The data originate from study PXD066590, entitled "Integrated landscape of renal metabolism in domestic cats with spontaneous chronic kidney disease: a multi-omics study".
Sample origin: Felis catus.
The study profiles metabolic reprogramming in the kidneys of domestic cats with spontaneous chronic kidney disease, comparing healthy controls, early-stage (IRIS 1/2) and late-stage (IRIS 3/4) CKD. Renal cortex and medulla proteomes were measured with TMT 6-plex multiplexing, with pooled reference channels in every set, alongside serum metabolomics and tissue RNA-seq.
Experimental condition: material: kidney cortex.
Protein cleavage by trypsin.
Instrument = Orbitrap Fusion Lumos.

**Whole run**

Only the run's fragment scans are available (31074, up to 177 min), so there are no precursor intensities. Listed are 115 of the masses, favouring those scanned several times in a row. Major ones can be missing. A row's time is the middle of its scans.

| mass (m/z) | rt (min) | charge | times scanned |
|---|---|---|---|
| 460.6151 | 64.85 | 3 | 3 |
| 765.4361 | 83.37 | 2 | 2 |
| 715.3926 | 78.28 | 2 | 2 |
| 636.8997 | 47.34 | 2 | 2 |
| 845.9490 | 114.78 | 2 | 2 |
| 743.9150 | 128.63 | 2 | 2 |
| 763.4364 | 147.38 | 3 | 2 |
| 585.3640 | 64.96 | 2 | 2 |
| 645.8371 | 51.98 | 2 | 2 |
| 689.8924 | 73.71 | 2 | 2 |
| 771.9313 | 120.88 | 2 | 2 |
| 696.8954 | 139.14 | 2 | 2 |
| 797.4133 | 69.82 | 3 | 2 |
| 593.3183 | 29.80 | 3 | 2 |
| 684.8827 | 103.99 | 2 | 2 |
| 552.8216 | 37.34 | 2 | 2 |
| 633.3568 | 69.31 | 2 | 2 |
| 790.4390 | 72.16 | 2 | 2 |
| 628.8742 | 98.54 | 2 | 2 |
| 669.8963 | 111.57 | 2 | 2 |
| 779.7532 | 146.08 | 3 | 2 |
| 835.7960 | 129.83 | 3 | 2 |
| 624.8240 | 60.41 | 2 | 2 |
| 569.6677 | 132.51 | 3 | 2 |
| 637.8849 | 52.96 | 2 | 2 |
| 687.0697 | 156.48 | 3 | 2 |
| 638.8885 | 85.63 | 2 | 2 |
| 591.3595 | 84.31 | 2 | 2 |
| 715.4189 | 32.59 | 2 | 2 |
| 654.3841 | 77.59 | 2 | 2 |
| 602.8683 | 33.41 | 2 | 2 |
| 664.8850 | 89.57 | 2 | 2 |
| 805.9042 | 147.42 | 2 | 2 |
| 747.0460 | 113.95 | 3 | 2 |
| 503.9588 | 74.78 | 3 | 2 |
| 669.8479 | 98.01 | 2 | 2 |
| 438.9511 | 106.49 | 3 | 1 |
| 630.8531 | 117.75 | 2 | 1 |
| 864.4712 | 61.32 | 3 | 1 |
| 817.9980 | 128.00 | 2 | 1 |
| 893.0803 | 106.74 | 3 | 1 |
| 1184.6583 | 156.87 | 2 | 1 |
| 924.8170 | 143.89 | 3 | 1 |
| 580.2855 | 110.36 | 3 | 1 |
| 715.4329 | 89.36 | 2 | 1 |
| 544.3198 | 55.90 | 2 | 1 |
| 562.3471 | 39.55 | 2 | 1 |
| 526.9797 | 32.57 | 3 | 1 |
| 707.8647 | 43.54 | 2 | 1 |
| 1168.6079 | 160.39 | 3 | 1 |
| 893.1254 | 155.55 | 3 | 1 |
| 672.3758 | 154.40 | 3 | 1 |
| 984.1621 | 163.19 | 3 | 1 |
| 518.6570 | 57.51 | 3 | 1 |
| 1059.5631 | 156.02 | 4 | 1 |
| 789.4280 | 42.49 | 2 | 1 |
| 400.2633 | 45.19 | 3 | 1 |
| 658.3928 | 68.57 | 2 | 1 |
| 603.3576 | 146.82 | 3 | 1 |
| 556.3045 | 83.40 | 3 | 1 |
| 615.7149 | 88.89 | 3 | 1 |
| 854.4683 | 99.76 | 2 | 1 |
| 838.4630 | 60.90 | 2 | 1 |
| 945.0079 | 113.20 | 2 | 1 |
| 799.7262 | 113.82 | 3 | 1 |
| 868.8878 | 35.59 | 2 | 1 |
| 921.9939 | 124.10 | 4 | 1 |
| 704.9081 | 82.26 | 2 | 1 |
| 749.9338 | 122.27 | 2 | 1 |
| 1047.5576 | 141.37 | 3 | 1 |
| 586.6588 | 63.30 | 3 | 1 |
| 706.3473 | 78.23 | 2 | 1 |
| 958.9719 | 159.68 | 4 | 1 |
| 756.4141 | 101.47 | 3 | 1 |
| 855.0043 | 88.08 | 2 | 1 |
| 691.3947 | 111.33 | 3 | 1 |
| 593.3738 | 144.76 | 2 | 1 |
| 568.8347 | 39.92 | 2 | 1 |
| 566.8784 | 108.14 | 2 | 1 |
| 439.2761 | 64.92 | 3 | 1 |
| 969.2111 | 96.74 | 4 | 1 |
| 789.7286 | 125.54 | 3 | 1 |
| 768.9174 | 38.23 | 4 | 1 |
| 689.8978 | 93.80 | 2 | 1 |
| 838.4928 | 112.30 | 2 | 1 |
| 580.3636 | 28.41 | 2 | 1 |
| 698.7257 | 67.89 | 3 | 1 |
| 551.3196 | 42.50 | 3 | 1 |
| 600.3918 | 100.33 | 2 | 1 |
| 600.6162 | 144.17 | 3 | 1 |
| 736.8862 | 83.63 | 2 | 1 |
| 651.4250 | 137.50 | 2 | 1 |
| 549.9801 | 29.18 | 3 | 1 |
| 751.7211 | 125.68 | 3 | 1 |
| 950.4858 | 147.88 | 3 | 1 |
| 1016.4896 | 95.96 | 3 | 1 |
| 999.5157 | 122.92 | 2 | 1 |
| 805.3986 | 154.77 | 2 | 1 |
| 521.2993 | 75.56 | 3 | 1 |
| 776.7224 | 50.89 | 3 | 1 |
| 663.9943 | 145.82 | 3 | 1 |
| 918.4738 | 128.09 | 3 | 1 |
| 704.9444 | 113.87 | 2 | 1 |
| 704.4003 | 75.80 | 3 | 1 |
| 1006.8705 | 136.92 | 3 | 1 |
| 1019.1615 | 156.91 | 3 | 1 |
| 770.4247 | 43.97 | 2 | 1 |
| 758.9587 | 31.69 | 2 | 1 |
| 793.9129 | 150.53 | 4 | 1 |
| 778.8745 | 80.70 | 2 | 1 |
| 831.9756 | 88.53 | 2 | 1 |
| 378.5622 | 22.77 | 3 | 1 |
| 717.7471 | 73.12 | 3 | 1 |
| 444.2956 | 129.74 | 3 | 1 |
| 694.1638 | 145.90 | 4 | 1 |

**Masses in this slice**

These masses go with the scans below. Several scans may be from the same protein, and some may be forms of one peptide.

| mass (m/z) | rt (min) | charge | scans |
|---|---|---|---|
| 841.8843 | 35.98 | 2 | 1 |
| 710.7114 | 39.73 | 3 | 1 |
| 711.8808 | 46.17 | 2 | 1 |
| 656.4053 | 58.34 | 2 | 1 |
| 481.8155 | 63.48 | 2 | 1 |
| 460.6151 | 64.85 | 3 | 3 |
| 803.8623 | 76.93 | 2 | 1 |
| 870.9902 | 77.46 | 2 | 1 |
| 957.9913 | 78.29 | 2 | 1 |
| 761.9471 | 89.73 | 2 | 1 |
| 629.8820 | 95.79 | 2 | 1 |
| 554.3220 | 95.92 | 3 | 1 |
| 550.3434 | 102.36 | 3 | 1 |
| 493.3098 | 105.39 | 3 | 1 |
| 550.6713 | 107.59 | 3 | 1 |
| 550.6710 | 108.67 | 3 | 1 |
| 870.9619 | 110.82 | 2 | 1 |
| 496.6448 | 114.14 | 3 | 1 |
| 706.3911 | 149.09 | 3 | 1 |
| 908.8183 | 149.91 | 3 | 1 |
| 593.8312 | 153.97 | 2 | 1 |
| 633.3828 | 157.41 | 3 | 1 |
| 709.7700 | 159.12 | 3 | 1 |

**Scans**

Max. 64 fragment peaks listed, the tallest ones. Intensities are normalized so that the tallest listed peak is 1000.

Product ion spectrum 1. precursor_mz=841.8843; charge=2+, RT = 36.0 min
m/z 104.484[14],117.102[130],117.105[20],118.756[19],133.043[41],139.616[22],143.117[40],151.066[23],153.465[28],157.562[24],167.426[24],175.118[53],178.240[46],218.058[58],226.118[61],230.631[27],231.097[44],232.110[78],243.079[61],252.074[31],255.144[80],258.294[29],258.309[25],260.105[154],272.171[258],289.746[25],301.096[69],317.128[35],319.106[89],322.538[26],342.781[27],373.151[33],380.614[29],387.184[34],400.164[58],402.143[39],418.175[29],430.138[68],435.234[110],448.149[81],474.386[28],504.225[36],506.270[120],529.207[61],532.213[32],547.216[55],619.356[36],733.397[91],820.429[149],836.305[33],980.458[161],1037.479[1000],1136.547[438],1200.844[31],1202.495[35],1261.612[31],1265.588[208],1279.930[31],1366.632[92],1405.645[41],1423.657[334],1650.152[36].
Fragment matches: 133.04: C(cam) immonium | 175.12: y1 | 218.06: C[Carbamidomethyl]G internal | 231.10: TE internal | 232.11: a2 | 255.14: y2-NH3 | 260.11: b2 | 272.17: y2 | 301.10: C[Carbamidomethyl]GT-H2O internal | 317.13: b3 | 319.11: C[Carbamidomethyl]GT internal | 387.18: GTEV internal | 400.16: b4-H2O | 418.18: b4 | 435.23: y3 | 448.15: C[Carbamidomethyl]GTE internal | 506.27: y4 | 529.21: b5-H2O | 547.22: b5 | 619.36: y5 | 733.40: y6 | 820.43: y7 | 980.46: y8 | 1037.48: y9 | 1136.55: y10 | 1265.59: y11 | 1366.63: y12 | 1405.65: y13-H2O | 1423.66: y13
Assignment: VC[Carbamidomethyl]GTEVGC[Carbamidomethyl]SNIAYPR
Certainty: 0.99
Source protein: Solute carrier family 5 member 2 (SLC5A2, A0ABI7Y3G9)

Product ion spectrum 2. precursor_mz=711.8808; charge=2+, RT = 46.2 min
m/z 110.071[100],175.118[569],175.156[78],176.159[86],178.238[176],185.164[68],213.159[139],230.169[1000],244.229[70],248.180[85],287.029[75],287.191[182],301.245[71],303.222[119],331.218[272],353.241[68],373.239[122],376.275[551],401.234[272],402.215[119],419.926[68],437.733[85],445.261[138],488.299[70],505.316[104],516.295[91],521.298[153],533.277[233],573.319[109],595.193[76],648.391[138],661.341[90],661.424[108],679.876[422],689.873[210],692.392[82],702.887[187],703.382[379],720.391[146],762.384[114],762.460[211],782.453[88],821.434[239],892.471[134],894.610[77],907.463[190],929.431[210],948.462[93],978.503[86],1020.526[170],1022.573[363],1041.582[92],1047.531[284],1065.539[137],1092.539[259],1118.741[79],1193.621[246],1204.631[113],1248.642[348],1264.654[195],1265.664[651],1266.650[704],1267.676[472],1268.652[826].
Fragment matches: 175.12: y1 | 230.17: whole tag | 303.22: a1 | 331.22: b1 | 445.26: b2 | 488.30: a3 | 516.30: b3 | 573.32: b4 | 692.39: a5 | 702.89: precursor-H2O²⁺ | 703.38: y6 | 720.39: b5 | 821.43: b6 | 892.47: b7 | 907.46: y8 | 978.50: y9 | 1020.53: b8 | 1092.54: y10 | 1248.64: b10
Assignment: [TMT6plex]-TNAGFTAQLDR
Certainty: 0.99
Source protein: P-type domain-containing protein (MGAM, A0ABI7Z024)

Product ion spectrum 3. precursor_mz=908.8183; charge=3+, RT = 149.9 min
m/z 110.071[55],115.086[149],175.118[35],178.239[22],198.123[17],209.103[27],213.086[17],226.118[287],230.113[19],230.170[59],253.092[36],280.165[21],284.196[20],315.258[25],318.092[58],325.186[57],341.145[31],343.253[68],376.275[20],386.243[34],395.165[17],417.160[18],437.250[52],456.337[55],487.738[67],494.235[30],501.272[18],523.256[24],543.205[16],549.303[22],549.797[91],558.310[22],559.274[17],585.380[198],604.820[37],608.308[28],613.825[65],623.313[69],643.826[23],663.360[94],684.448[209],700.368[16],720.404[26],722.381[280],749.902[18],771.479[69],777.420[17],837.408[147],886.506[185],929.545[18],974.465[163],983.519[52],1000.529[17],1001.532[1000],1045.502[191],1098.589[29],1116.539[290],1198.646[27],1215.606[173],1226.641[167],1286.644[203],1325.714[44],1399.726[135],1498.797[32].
Fragment matches: 110.07: H immonium | 175.12: y1 | 198.12: PQ-CO internal | 209.10: AH internal | 213.09: DP internal | 226.12: PQ internal | 230.17: whole tag | 253.09: HD internal | 284.20: VLA internal | 315.26: a1 | 318.09: SDD internal | 325.19: PQV internal | 341.15: DPQ internal | 343.25: b1 | 395.17: AAHD internal | 417.16: VSDD internal | 437.25: y3 | 456.34: b2 | 487.74: y8²⁺ | 523.26: y9²⁺ | 585.38: b3 | 608.31: y11²⁺ | 623.31: y5 | 643.83: y12²⁺ | 684.45: b4 | 700.37: y13²⁺ | 722.38: y6 | 749.90: y14²⁺ | 771.48: b5 | 837.41: y7 | 886.51: b6 | 974.47: y8 | 983.52: b7-H2O | 1001.53: b7 | 1045.50: y9 | 1098.59: b8 | 1116.54: y10 | 1198.65: a9 | 1215.61: y11 | 1226.64: b9 | 1286.64: y12 | 1325.71: b10 | 1399.73: y13 | 1498.80: y14
Assignment: [TMT6plex]-LLEVSDDPQVLAVAAHDVGEYVR
Certainty: 0.99
Source protein: V-type proton ATPase subunit H (ATP6V1H, A0ABI7XEG8)

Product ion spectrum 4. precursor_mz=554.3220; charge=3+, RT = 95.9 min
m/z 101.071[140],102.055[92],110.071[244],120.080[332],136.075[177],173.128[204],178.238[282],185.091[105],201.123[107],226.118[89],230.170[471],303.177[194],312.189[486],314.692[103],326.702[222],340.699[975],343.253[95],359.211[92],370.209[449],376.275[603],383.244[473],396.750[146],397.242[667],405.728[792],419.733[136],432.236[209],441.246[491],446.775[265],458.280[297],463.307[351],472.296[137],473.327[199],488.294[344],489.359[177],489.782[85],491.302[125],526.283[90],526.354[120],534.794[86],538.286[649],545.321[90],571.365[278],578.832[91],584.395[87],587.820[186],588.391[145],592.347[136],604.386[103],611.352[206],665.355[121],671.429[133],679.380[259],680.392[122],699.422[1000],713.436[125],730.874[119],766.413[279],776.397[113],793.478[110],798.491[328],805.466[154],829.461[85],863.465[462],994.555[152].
Fragment matches: 101.07: Q immonium | 102.06: E immonium | 230.17: whole tag | 343.25: b1 | 376.28: y1 | 432.24: y6²⁺ | 458.28: b2 | 463.31: y2 | 571.37: b3 | 592.35: y3 | 671.43: a4 | 679.38: y4 | 699.42: b4 | 766.41: y5 | 798.49: b5 | 863.47: y6
Assignment: [TMT6plex]-IDLQVPSSESK[TMT6plex]
Certainty: 0.99
Source protein: Plus3 domain-containing protein (RTF1, A0ABI7Y026)

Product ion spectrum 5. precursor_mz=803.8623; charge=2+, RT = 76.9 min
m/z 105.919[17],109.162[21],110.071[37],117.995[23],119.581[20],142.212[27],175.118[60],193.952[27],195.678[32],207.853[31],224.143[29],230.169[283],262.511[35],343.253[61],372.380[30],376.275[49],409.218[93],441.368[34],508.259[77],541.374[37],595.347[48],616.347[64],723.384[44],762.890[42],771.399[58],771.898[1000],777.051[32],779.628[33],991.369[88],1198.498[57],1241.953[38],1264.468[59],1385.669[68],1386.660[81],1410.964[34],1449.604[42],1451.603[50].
Fragment matches: 175.12: y1 | 230.17: whole tag | 343.25: b1 | 409.22: y3 | 616.35: b4 | 991.37: y7 | 1198.50: b8 | 1264.47: y10
Assignment: [TMT6plex]-LTGDC[Carbamidomethyl]C[Carbamidomethyl]FDYAR
Certainty: 0.90
Source protein: Somatomedin B and thrombospondin type 1 domain containing (SBSPON, A0ABI7W776)

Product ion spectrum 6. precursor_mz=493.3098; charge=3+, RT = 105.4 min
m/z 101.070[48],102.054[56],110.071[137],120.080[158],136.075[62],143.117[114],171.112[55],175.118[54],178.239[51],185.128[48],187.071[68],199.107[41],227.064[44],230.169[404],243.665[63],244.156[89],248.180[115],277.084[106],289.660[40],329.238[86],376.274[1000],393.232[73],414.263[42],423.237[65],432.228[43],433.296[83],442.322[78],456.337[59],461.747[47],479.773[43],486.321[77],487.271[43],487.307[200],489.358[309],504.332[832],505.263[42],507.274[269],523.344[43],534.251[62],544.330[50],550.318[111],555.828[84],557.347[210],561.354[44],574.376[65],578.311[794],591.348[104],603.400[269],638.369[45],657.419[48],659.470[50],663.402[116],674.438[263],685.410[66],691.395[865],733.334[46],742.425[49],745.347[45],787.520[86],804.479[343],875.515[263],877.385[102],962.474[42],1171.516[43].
Fragment matches: 101.07: Q immonium | 136.08: Y immonium | 143.12: AV-CO internal | 171.11: AV internal | 185.13: AL internal | 230.17: whole tag | 244.16: y2-NH3²⁺ | 376.27: y1 | 393.23: b1 | 486.32: y7²⁺ | 487.31: precursor-H2O³⁺ | 504.33: y2 | 507.27: b2 | 550.32: a3 | 578.31: b3 | 603.40: y3 | 663.40: a4 | 674.44: y4 | 691.40: b4 | 787.52: y5 | 804.48: b5 | 875.52: b6
Assignment: [TMT6plex]-YNALLAVQK[TMT6plex]
Certainty: 0.99
Source protein: V-type proton ATPase subunit H (ATP6V1H, A0ABI7XEG8)

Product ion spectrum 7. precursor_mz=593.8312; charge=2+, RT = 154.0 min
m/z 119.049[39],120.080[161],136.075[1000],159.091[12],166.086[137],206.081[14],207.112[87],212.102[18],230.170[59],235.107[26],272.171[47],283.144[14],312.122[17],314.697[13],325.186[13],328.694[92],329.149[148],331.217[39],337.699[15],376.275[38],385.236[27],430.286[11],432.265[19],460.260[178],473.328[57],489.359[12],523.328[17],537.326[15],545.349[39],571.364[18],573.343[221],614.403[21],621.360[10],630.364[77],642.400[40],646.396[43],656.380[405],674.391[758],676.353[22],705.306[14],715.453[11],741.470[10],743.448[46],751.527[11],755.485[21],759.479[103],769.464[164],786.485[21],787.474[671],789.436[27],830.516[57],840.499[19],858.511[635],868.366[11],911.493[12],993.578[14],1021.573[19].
Fragment matches: 120.08: F immonium | 136.08: Y immonium | 166.09: y1 | 207.11: AY-CO internal | 230.17: whole tag | 235.11: AY internal | 329.15: y2 | 331.22: b1 | 432.27: a2 | 460.26: b2 | 545.35: a3 | 573.34: b3 | 646.40: a4 | 656.38: b4-H2O | 674.39: b4 | 759.48: a5 | 769.46: b5-H2O | 787.47: b5 | 830.52: a6 | 840.50: b6-H2O | 858.51: b6 | 993.58: a7 | 1021.57: b7
Assignment: [TMT6plex]-TELTLAYF
Certainty: 0.99
Source protein: Dihydropteridine reductase (QDPR, A0ABI7Z0V0)

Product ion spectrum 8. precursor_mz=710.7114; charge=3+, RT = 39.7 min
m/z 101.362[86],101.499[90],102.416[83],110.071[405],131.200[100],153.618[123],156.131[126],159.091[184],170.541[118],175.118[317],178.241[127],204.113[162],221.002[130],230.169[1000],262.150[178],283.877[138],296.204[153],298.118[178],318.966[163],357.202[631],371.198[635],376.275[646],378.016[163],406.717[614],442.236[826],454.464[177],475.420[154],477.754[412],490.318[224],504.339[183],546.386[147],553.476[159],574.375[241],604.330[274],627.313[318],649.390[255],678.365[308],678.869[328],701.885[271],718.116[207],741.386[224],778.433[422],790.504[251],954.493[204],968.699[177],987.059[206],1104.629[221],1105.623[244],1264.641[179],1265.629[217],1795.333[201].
Fragment matches: 110.07: H immonium | 230.17: whole tag | 371.20: b4²⁺ | 376.28: y1 | 406.72: b5²⁺ | 442.24: b6²⁺ | 477.75: b7²⁺ | 604.33: b3 | 627.31: b11²⁺ | 649.39: y3 | 741.39: b4 | 778.43: y4 | 954.49: b7
Assignment: [TMT6plex]-TC[Carbamidomethyl]LHAAAAGGNVEC[Carbamidomethyl]IK[TMT6plex]
Certainty: 0.99
Source protein: Ankyrin repeat domain 44 (ANKRD44, A0ABI7ZVZ0)

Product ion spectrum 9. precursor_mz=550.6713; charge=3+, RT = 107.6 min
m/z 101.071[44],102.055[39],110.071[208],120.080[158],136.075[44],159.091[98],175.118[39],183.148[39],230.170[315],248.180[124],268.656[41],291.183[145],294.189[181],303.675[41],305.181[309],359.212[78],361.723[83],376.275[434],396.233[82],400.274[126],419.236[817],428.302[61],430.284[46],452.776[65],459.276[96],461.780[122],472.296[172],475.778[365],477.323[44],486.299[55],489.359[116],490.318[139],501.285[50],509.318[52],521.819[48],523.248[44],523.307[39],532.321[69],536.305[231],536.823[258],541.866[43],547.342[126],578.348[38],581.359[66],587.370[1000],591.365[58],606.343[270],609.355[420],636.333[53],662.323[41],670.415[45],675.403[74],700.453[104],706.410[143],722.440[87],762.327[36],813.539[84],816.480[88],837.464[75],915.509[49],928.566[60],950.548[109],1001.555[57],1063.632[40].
Fragment matches: 102.06: E immonium | 110.07: H immonium | 230.17: whole tag | 294.19: y3²⁺ | 305.18: b3²⁺ | 359.21: b1 | 361.72: b4²⁺ | 376.28: y1 | 419.24: b5²⁺ | 472.30: b2 | 475.78: b6²⁺ | 490.32: y2 | 532.32: b7²⁺ | 581.36: a3 | 587.37: y3 | 609.36: b3 | 700.45: y4 | 722.44: b4 | 813.54: y5 | 837.46: b5 | 928.57: y6 | 950.55: b6 | 1063.63: b7
Assignment: [TMT6plex]-ELHIN[Deamidated]LIPNK[TMT6plex]
Certainty: 0.99
Source protein: Heat shock protein 90 alpha family class A member 1 (HSP90AA1, A0ABI7XXT9)

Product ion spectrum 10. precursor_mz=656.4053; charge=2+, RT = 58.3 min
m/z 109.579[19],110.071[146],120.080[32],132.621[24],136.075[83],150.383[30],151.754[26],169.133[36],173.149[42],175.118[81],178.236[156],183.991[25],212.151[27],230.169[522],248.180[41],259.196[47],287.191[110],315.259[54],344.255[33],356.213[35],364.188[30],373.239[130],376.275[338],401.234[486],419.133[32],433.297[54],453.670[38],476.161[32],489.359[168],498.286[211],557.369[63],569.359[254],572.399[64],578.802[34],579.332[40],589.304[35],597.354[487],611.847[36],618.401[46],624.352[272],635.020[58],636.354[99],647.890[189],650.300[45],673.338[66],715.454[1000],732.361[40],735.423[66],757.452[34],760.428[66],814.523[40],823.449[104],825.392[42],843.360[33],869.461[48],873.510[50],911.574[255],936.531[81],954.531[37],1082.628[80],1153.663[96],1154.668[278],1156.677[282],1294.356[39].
Fragment matches: 230.17: whole tag | 259.20: a1 | 287.19: b1 | 373.24: a2 | 376.28: y1 | 401.23: b2 | 489.36: y2 | 498.29: b3 | 569.36: a4 | 597.35: b4 | 618.40: y3 | 647.89: precursor-NH3²⁺ | 715.45: y4 | 814.52: y5 | 823.45: b6 | 911.57: y6 | 936.53: b7
Assignment: [TMT6plex]-GNPVPELK[TMT6plex]
Certainty: 0.99
Source protein: Intercellular adhesion molecule 1 (ICAM1, A0ABI7Z913)

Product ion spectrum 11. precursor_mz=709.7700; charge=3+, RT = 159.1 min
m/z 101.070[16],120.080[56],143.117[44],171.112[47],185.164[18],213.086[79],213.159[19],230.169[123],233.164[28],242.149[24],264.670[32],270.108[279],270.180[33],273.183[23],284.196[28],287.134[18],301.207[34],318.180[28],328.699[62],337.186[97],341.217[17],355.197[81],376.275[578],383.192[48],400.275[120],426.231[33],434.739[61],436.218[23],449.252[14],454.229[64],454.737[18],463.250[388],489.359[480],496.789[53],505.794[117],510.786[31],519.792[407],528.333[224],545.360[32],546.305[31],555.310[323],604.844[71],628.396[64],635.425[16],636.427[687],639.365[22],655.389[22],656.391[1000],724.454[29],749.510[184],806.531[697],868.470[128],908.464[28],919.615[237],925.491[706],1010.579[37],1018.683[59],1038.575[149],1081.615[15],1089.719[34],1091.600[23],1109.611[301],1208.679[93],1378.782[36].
Fragment matches: 101.07: Q immonium | 120.08: F immonium | 143.12: GL-CO internal | 171.11: GL internal | 185.16: VL-CO internal | 213.09: PD internal | 213.16: VL internal | 230.17: whole tag | 242.15: GLA internal | 270.11: PDG internal | 270.18: VLG internal | 284.20: LAV internal | 301.21: b1 | 318.18: GIF internal | 341.22: GLAV internal | 376.28: y1 | 383.19: PDGL internal | 400.28: b2 | 454.23: PDGLA internal | 489.36: y2 | 528.33: b3 | 545.36: y8²⁺ | 628.40: a4 | 636.43: y3 | 639.37: b4-NH3 | 656.39: b4 | 749.51: y4 | 806.53: y5 | 868.47: b6 | 908.46: b7-NH3 | 919.62: y6 | 925.49: b7 | 1010.58: a8 | 1018.68: y7 | 1038.58: b8 | 1081.62: a9 | 1089.72: y8 | 1091.60: b9-H2O | 1109.61: b9 | 1208.68: b10 | 1378.78: b12
Assignment: [TMT6plex]-AVQQPDGLAVLGIFLK[TMT6plex]
Certainty: 0.99
Source protein: Carbonic anhydrase (CA2, A0ABI7XXV4)

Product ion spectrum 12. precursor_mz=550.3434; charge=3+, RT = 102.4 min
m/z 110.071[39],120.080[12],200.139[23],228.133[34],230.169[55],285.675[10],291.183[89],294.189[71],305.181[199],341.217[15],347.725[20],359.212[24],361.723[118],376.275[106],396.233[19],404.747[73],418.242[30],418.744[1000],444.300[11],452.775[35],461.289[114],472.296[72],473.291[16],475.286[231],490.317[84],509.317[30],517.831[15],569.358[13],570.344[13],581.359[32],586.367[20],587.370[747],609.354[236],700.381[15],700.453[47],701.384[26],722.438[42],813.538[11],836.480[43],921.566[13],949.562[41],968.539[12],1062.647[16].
Relative to scan 9, this peptide measures about 0.98 Da lighter. The peaks in common include that scan's b4, b4²⁺, y1, y2, y3, y3²⁺, y4 and y5. Moved by the same mass, divided by the ion's charge: scan 9's b5 to 836.48, b5²⁺ to 418.74, b6 to 949.56, b6²⁺ to 475.29, b7 to 1062.65.
Fragment matches: 110.07: H immonium | 200.14: IN-CO internal | 228.13: IN internal | 230.17: whole tag | 285.68: y3-NH3²⁺ | 294.19: y3²⁺ | 305.18: b3²⁺ | 341.22: INL internal | 359.21: b1 | 361.72: b4²⁺ | 376.28: y1 | 418.74: b5²⁺ | 444.30: a2 | 472.30: b2 | 473.29: y2-NH3 | 475.29: b6²⁺ | 490.32: y2 | 569.36: y3-H2O | 570.34: y3-NH3 | 581.36: a3 | 587.37: y3 | 609.35: b3 | 700.45: y4 | 722.44: b4 | 813.54: y5 | 836.48: b5 | 921.57: a6 | 949.56: b6 | 1062.65: b7
Assignment: [TMT6plex]-ELHINLIPNK[TMT6plex]
Certainty: 0.99
Source protein: Heat shock protein 90 alpha family class A member 1 (HSP90AA1, A0ABI7XXT9)

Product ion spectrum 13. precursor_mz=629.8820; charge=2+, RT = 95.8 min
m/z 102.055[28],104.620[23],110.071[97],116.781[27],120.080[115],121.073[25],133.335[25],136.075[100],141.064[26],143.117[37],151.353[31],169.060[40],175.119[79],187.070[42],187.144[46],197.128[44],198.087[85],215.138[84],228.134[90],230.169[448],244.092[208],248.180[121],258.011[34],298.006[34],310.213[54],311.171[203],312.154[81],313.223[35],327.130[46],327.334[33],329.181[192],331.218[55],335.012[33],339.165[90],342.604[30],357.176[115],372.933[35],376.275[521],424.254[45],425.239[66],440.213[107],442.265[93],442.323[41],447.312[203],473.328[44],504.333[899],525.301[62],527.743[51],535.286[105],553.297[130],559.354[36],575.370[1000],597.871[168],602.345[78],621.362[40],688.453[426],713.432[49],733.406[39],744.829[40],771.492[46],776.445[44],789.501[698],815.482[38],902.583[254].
Fragment matches: 102.06: a1 | 169.06: b2-H2O | 187.07: b2 | 187.14: LT-CO internal | 197.13: LT-H2O internal | 215.14: LT internal | 228.13: GGL internal | 230.17: whole tag | 244.09: b3 | 329.18: a4 | 339.17: b4-H2O | 357.18: b4 | 376.28: y1 | 447.31: y2 | 504.33: y3 | 553.30: b6-H2O | 575.37: y4 | 621.36: precursor-NH3²⁺ | 688.45: y5 | 771.49: y6-H2O | 789.50: y6 | 902.58: y7
Assignment: EGGLLTLAGAK[TMT6plex]
Certainty: 0.99
Source protein: Dihydropteridine reductase (QDPR, A0ABI7Z0V0)

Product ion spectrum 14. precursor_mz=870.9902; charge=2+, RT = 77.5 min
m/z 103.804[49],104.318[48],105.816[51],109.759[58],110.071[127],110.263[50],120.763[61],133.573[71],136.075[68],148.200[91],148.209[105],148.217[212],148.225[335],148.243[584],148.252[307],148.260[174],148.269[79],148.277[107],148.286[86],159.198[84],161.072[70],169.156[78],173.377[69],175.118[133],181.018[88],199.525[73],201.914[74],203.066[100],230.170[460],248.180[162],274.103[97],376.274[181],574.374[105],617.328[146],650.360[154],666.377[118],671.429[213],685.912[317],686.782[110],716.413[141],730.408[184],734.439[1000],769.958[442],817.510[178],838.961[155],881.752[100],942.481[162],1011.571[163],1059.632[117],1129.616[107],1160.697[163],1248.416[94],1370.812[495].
Fragment matches: 230.17: whole tag | 376.27: y1 | 574.37: y3 | 617.33: b3 | 671.43: y4 | 730.41: b4 | 942.48: b6 | 1011.57: y7
Assignment: [TMT6plex]-INC[Carbamidomethyl]IPDQPPTK[TMT6plex]
Certainty: 0.90
Source protein: P-type domain-containing protein (MGAM, A0ABI7Z024)

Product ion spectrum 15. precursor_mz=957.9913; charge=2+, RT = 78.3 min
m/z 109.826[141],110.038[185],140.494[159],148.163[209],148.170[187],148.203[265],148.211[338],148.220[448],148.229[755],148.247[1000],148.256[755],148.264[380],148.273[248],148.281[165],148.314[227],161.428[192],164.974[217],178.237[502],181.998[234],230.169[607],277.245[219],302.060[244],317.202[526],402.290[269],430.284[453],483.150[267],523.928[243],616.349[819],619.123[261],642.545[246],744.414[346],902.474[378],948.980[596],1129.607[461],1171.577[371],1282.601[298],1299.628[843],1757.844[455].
Fragment matches: 230.17: whole tag | 317.20: b1 | 402.29: a2 | 430.28: b2 | 616.35: b4 | 744.41: b5 | 902.47: b7 | 948.98: precursor-H2O²⁺ | 1129.61: b9 | 1171.58: y10 | 1282.60: y11-NH3 | 1299.63: y11
Assignment: [TMT6plex]-SLADQGTINYPYSTR
Certainty: 0.90
Source protein: VWFA domain-containing protein (VWA8, A0ABI7Y807)

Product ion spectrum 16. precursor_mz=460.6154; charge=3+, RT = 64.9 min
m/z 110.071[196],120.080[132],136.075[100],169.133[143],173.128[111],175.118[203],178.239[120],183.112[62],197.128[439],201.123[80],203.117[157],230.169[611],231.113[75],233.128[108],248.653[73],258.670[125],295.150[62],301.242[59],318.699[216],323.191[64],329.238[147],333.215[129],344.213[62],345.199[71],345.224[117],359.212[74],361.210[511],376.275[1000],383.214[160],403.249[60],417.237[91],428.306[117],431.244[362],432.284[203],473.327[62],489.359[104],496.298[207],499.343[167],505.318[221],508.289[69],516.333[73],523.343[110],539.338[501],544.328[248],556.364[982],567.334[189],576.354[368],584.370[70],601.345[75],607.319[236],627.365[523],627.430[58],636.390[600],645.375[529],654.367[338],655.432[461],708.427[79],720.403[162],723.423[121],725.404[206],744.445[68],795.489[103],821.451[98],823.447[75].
Fragment matches: 136.08: Y immonium | 230.17: whole tag | 318.70: y3²⁺ | 344.21: b1 | 376.28: y1 | 403.25: a2 | 431.24: b2 | 516.33: a3 | 539.34: y2 | 544.33: b3 | 627.37: b4-H2O | 636.39: y3 | 645.38: b4 | 744.45: b5
Assignment: [TMT6plex]-NSITVPYK[TMT6plex]
Certainty: 0.99
Source protein: Purine rich element binding protein A (PURA, A0ABI7ZWW8)

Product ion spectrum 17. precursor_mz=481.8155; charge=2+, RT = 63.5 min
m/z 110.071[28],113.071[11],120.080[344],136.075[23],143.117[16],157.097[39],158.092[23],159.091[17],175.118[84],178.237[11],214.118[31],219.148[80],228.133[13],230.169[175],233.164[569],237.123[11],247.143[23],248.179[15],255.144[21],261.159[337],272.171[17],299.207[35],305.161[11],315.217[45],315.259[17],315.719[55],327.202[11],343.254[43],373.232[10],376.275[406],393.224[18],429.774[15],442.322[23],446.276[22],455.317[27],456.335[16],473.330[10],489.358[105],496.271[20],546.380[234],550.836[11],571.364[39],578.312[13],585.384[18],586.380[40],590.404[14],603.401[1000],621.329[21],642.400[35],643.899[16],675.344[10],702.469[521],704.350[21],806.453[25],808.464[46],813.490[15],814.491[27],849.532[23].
Fragment matches: 120.08: F immonium | 157.10: VG internal | 214.12: VGG internal | 219.15: FV-CO internal | 228.13: GGI internal | 230.17: whole tag | 233.16: a2 | 247.14: FV internal | 261.16: b2 | 327.20: VGGI internal | 376.28: y1 | 489.36: y2 | 546.38: y3 | 586.38: y4-NH3 | 603.40: y4 | 702.47: y5 | 849.53: y6
Assignment: LFVGGIK[TMT6plex]
Certainty: 0.50
Other possibilities: IFVGGIK[TMT6plex], 0.50
Source protein: Heterogeneous nuclear ribonucleoproteins A2/B1 (HNRNPA2B1, A0ABI7XMU6)

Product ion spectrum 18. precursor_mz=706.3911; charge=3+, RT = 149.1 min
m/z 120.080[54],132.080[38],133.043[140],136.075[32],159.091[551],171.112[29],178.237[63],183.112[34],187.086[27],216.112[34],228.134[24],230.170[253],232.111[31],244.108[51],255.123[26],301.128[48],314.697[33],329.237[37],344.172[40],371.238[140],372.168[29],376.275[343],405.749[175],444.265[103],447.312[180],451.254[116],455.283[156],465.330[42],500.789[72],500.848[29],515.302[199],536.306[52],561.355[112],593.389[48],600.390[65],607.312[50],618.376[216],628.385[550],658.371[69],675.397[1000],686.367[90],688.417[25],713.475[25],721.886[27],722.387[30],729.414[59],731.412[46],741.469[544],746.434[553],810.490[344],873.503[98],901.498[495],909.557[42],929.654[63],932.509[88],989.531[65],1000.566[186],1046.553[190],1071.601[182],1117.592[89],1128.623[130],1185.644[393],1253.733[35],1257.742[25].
Fragment matches: 133.04: C(cam) immonium | 159.09: W immonium | 171.11: VA internal | 216.11: GW-CO internal | 228.13: VAG internal | 230.17: whole tag | 244.11: GW internal | 301.13: GGW internal | 329.24: b1 | 372.17: AGGW internal | 376.28: y1 | 444.27: b2 | 447.31: y2 | 515.30: b3 | 561.36: y3 | 600.39: a4 | 618.38: y4 | 628.39: b4 | 658.37: y5-NH3 | 675.40: y5 | 713.48: a5 | 729.41: y6-NH3 | 741.47: b5 | 746.43: y6 | 873.50: a6 | 901.50: b6 | 932.51: y7 | 989.53: y8 | 1000.57: b7 | 1046.55: y9 | 1071.60: b8 | 1117.59: y10 | 1128.62: b9 | 1185.64: b10
Assignment: [TMT6plex]-VDAILC[Carbamidomethyl]VAGGWAGGNAK[TMT6plex]
Certainty: 0.99
Source protein: Dihydropteridine reductase (QDPR, A0ABI7Z0V0)

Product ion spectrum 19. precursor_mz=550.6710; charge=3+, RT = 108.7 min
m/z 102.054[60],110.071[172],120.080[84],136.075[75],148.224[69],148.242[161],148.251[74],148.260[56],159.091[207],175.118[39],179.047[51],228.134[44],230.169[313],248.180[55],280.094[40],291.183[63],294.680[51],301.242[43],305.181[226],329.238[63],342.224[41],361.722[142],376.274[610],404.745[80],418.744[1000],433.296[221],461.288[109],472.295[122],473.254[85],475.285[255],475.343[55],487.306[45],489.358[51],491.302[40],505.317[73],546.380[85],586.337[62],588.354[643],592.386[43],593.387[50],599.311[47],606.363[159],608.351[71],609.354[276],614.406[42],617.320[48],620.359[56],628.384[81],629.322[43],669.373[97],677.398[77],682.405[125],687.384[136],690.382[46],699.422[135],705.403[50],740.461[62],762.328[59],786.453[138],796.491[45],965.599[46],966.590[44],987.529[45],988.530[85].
Same precursor as scan 9. A modification may sit on another residue here, which would move the fragments between the two sites. Shared peaks include that scan's b2, b3, b3²⁺, b4²⁺ and y1.
Fragment matches: 102.05: E immonium | 110.07: H immonium | 228.13: IN internal | 230.17: whole tag | 294.68: y3²⁺ | 305.18: b3²⁺ | 361.72: b4²⁺ | 376.27: y1 | 418.74: b5²⁺ | 472.30: b2 | 475.29: b6²⁺ | 491.30: y2 | 588.35: y3 | 609.35: b3
Assignment: [TMT6plex]-ELHINLIPN[Deamidated]K[TMT6plex]
Certainty: 0.99
Source protein: Heat shock protein 90 alpha family class A member 1 (HSP90AA1, A0ABI7XXT9)

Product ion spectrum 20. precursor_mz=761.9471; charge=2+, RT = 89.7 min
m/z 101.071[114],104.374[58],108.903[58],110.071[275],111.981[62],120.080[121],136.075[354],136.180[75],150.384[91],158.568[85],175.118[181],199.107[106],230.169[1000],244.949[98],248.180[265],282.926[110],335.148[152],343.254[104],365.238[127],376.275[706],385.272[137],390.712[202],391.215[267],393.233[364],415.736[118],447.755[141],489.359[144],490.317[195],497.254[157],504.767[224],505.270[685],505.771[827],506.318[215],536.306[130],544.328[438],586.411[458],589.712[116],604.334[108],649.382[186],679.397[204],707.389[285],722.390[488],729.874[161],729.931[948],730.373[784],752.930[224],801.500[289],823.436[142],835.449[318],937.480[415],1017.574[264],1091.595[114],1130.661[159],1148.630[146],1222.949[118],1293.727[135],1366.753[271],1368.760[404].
Fragment matches: 136.08: Y immonium | 230.17: whole tag | 365.24: a1 | 376.28: y1 | 393.23: b1 | 489.36: y2 | 506.32: b2 | 586.41: y3 | 722.39: b4 | 801.50: y5 | 823.44: b5 | 937.48: b6 | 1017.57: y7 | 1130.66: y8
Assignment: [TMT6plex]-YITDTNPLK[TMT6plex]
Certainty: 0.99
Source protein: P-type domain-containing protein (MGAM, A0ABI7Z024)

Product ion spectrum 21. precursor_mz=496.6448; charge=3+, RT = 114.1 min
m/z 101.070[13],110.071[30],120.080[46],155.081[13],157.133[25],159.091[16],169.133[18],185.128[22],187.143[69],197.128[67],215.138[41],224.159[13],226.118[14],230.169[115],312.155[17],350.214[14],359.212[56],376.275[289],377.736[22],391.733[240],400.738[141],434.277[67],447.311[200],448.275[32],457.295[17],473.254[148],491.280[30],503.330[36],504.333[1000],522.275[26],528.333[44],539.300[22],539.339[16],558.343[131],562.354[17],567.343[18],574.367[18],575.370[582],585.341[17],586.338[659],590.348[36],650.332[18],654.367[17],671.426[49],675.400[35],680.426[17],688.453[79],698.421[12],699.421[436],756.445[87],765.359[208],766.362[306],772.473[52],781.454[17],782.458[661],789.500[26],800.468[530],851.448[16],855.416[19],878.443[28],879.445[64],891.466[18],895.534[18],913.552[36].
Compared with scan 13, the neutral mass is about 229.16 Da heavier. Shared peaks include that scan's y1, y2, y3, y4, y5 and y6. Shifted by that mass: scan 13's b3 to 473.25, b4 to 586.34.
Fragment matches: 157.13: LA-CO internal | 185.13: LA internal | 187.14: LT-CO internal | 197.13: LT-H2O internal | 215.14: LT internal | 224.16: y2²⁺ | 230.17: whole tag | 359.21: b1 | 376.28: y1 | 447.31: y2 | 473.25: b3 | 504.33: y3 | 528.33: y9-NH3²⁺ | 558.34: y4-NH3 | 575.37: y4 | 586.34: b4 | 671.43: y5-NH3 | 688.45: y5 | 699.42: b5 | 772.47: y6-NH3 | 782.46: b6-H2O | 789.50: y6 | 800.47: b6 | 895.53: b7-H2O | 913.55: b7
Assignment: [TMT6plex]-EGGLLTLAGAK[TMT6plex]
Certainty: 0.99
Source protein: Dihydropteridine reductase (QDPR, A0ABI7Z0V0)

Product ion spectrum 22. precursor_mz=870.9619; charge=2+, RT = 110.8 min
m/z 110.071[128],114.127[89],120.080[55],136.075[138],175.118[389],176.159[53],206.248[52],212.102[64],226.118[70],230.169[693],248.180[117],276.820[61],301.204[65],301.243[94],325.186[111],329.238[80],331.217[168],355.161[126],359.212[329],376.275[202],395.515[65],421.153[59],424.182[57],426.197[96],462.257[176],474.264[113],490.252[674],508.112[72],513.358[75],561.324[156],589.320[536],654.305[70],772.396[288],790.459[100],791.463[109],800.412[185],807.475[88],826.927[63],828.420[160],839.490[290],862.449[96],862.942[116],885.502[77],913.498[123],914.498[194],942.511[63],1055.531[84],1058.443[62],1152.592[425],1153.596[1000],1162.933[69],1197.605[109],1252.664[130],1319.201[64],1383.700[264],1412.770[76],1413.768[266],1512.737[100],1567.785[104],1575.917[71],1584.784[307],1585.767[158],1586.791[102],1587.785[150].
Fragment matches: 175.12: y1 | 230.17: whole tag | 325.19: PNI internal | 331.22: a1 | 355.16: PQE internal | 359.21: b1 | 426.20: PQEA internal | 462.26: a2 | 474.26: y4 | 490.25: b2 | 561.32: a3 | 589.32: b3 | 654.31: PQEALD internal | 800.41: b5 | 828.42: y7 | 862.45: precursor-NH3²⁺ | 885.50: a6 | 913.50: b6 | 1152.59: y10
Assignment: [TMT6plex]-EMVPNIPQEALDR
Certainty: 0.99
Source protein: VWFA domain-containing protein (VWA8, A0ABI7Y807)

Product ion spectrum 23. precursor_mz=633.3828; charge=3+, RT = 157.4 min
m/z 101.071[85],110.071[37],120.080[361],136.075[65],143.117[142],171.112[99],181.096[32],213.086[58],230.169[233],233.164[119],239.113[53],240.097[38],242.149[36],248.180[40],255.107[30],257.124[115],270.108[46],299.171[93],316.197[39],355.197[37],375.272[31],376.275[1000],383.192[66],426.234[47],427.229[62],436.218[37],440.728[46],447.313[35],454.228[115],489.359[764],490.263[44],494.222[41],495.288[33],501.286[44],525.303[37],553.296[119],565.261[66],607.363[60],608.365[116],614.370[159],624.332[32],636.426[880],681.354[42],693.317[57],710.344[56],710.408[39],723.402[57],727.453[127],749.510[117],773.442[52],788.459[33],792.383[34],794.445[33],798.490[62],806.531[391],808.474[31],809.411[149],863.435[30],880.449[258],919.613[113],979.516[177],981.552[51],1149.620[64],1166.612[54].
Relative to scan 11, this peptide measures about 229.16 Da lighter. Shared peaks include that scan's y1, y2, y3, y4, y5 and y6. Shifted by that mass: that scan's b2 to 171.11, b3 to 299.17, b4 to 427.23, b8 to 809.41, b9 to 880.45.
Fragment matches: 101.07: Q immonium | 120.08: F immonium | 143.12: a2 | 171.11: b2 | 213.09: PD internal | 230.17: whole tag | 242.15: GLA internal | 257.12: QQ internal | 270.11: PDG internal | 299.17: b3 | 376.28: y1 | 383.19: PDGL internal | 427.23: b4 | 454.23: PDGLA internal | 489.36: y2 | 553.30: PDGLAV internal | 636.43: y3 | 727.45: y12-H2O²⁺ | 749.51: y4 | 792.38: b8-NH3 | 806.53: y5 | 809.41: b8 | 880.45: b9 | 919.61: y6 | 979.52: b10 | 1149.62: b12
Assignment: AVQQPDGLAVLGIFLK[TMT6plex]
Certainty: 0.99
Source protein: Carbonic anhydrase (CA2, A0ABI7XXV4)

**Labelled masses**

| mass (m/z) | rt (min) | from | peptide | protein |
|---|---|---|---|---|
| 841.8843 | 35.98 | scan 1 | VC[Carbamidomethyl]GTEVGC[Carbamidomethyl]SNIAYPR | SLC5A2 |
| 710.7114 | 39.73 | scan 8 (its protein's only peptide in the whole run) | [TMT6plex]-TC[Carbamidomethyl]LHAAAAGGNVEC[Carbamidomethyl]IK[TMT6plex] | ANKRD44 (rests on one peptide) |
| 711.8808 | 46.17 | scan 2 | [TMT6plex]-TNAGFTAQLDR | MGAM |
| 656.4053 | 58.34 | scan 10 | [TMT6plex]-GNPVPELK[TMT6plex] | ICAM1 |
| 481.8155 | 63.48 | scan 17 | LFVGGIK[TMT6plex] (I or L uncertain) | HNRNPA2B1 |
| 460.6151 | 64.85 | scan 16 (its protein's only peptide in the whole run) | [TMT6plex]-NSITVPYK[TMT6plex] | PURA (rests on one peptide) |
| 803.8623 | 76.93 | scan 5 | [TMT6plex]-LTGDC[Carbamidomethyl]C[Carbamidomethyl]FDYAR | SBSPON |
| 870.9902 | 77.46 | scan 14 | [TMT6plex]-INC[Carbamidomethyl]IPDQPPTK[TMT6plex] | MGAM |
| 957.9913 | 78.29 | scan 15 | [TMT6plex]-SLADQGTINYPYSTR | VWA8 |
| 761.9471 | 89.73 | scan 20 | [TMT6plex]-YITDTNPLK[TMT6plex] | MGAM |
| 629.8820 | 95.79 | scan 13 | EGGLLTLAGAK[TMT6plex] | QDPR |
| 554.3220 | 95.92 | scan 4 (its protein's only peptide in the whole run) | [TMT6plex]-IDLQVPSSESK[TMT6plex] | RTF1 (rests on one peptide) |
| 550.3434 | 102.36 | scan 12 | [TMT6plex]-ELHINLIPNK[TMT6plex] | HSP90AA1 |
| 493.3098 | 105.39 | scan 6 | [TMT6plex]-YNALLAVQK[TMT6plex] | ATP6V1H |
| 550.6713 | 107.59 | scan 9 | [TMT6plex]-ELHIN[Deamidated]LIPNK[TMT6plex] | HSP90AA1 |
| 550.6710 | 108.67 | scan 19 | [TMT6plex]-ELHINLIPN[Deamidated]K[TMT6plex] | HSP90AA1 |
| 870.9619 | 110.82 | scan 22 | [TMT6plex]-EMVPNIPQEALDR | VWA8 |
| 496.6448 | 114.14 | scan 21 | [TMT6plex]-EGGLLTLAGAK[TMT6plex] | QDPR |
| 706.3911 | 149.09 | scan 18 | [TMT6plex]-VDAILC[Carbamidomethyl]VAGGWAGGNAK[TMT6plex] | QDPR |
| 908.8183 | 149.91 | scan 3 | [TMT6plex]-LLEVSDDPQVLAVAAHDVGEYVR | ATP6V1H |
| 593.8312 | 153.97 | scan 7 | [TMT6plex]-TELTLAYF | QDPR |
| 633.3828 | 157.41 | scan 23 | AVQQPDGLAVLGIFLK[TMT6plex] | CA2 |
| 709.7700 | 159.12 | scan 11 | [TMT6plex]-AVQQPDGLAVLGIFLK[TMT6plex] | CA2 |

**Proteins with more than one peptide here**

- Scans 2, 14 and 20: 3 peptides of P-type domain-containing protein (MGAM, A0ABI7Z024). These scans cover residues 64-74, 112-122 and 1752-1760 of its 1824 residues.
- Scans 3 and 6: 2 peptides of V-type proton ATPase subunit H (ATP6V1H, A0ABI7XEG8). These scans cover residues 397-419 and 450-458 of its 483 residues.
- Scans 7, 13, 18 and 21: 3 peptides of Dihydropteridine reductase (QDPR, A0ABI7Z0V0). These scans cover residues 78-94, 126-136 and 235-242 of its 242 residues.
- Scans 15 and 22: 2 peptides of VWFA domain-containing protein (VWA8, A0ABI7Y807). These scans cover residues 622-634 and 964-978 of its 1906 residues.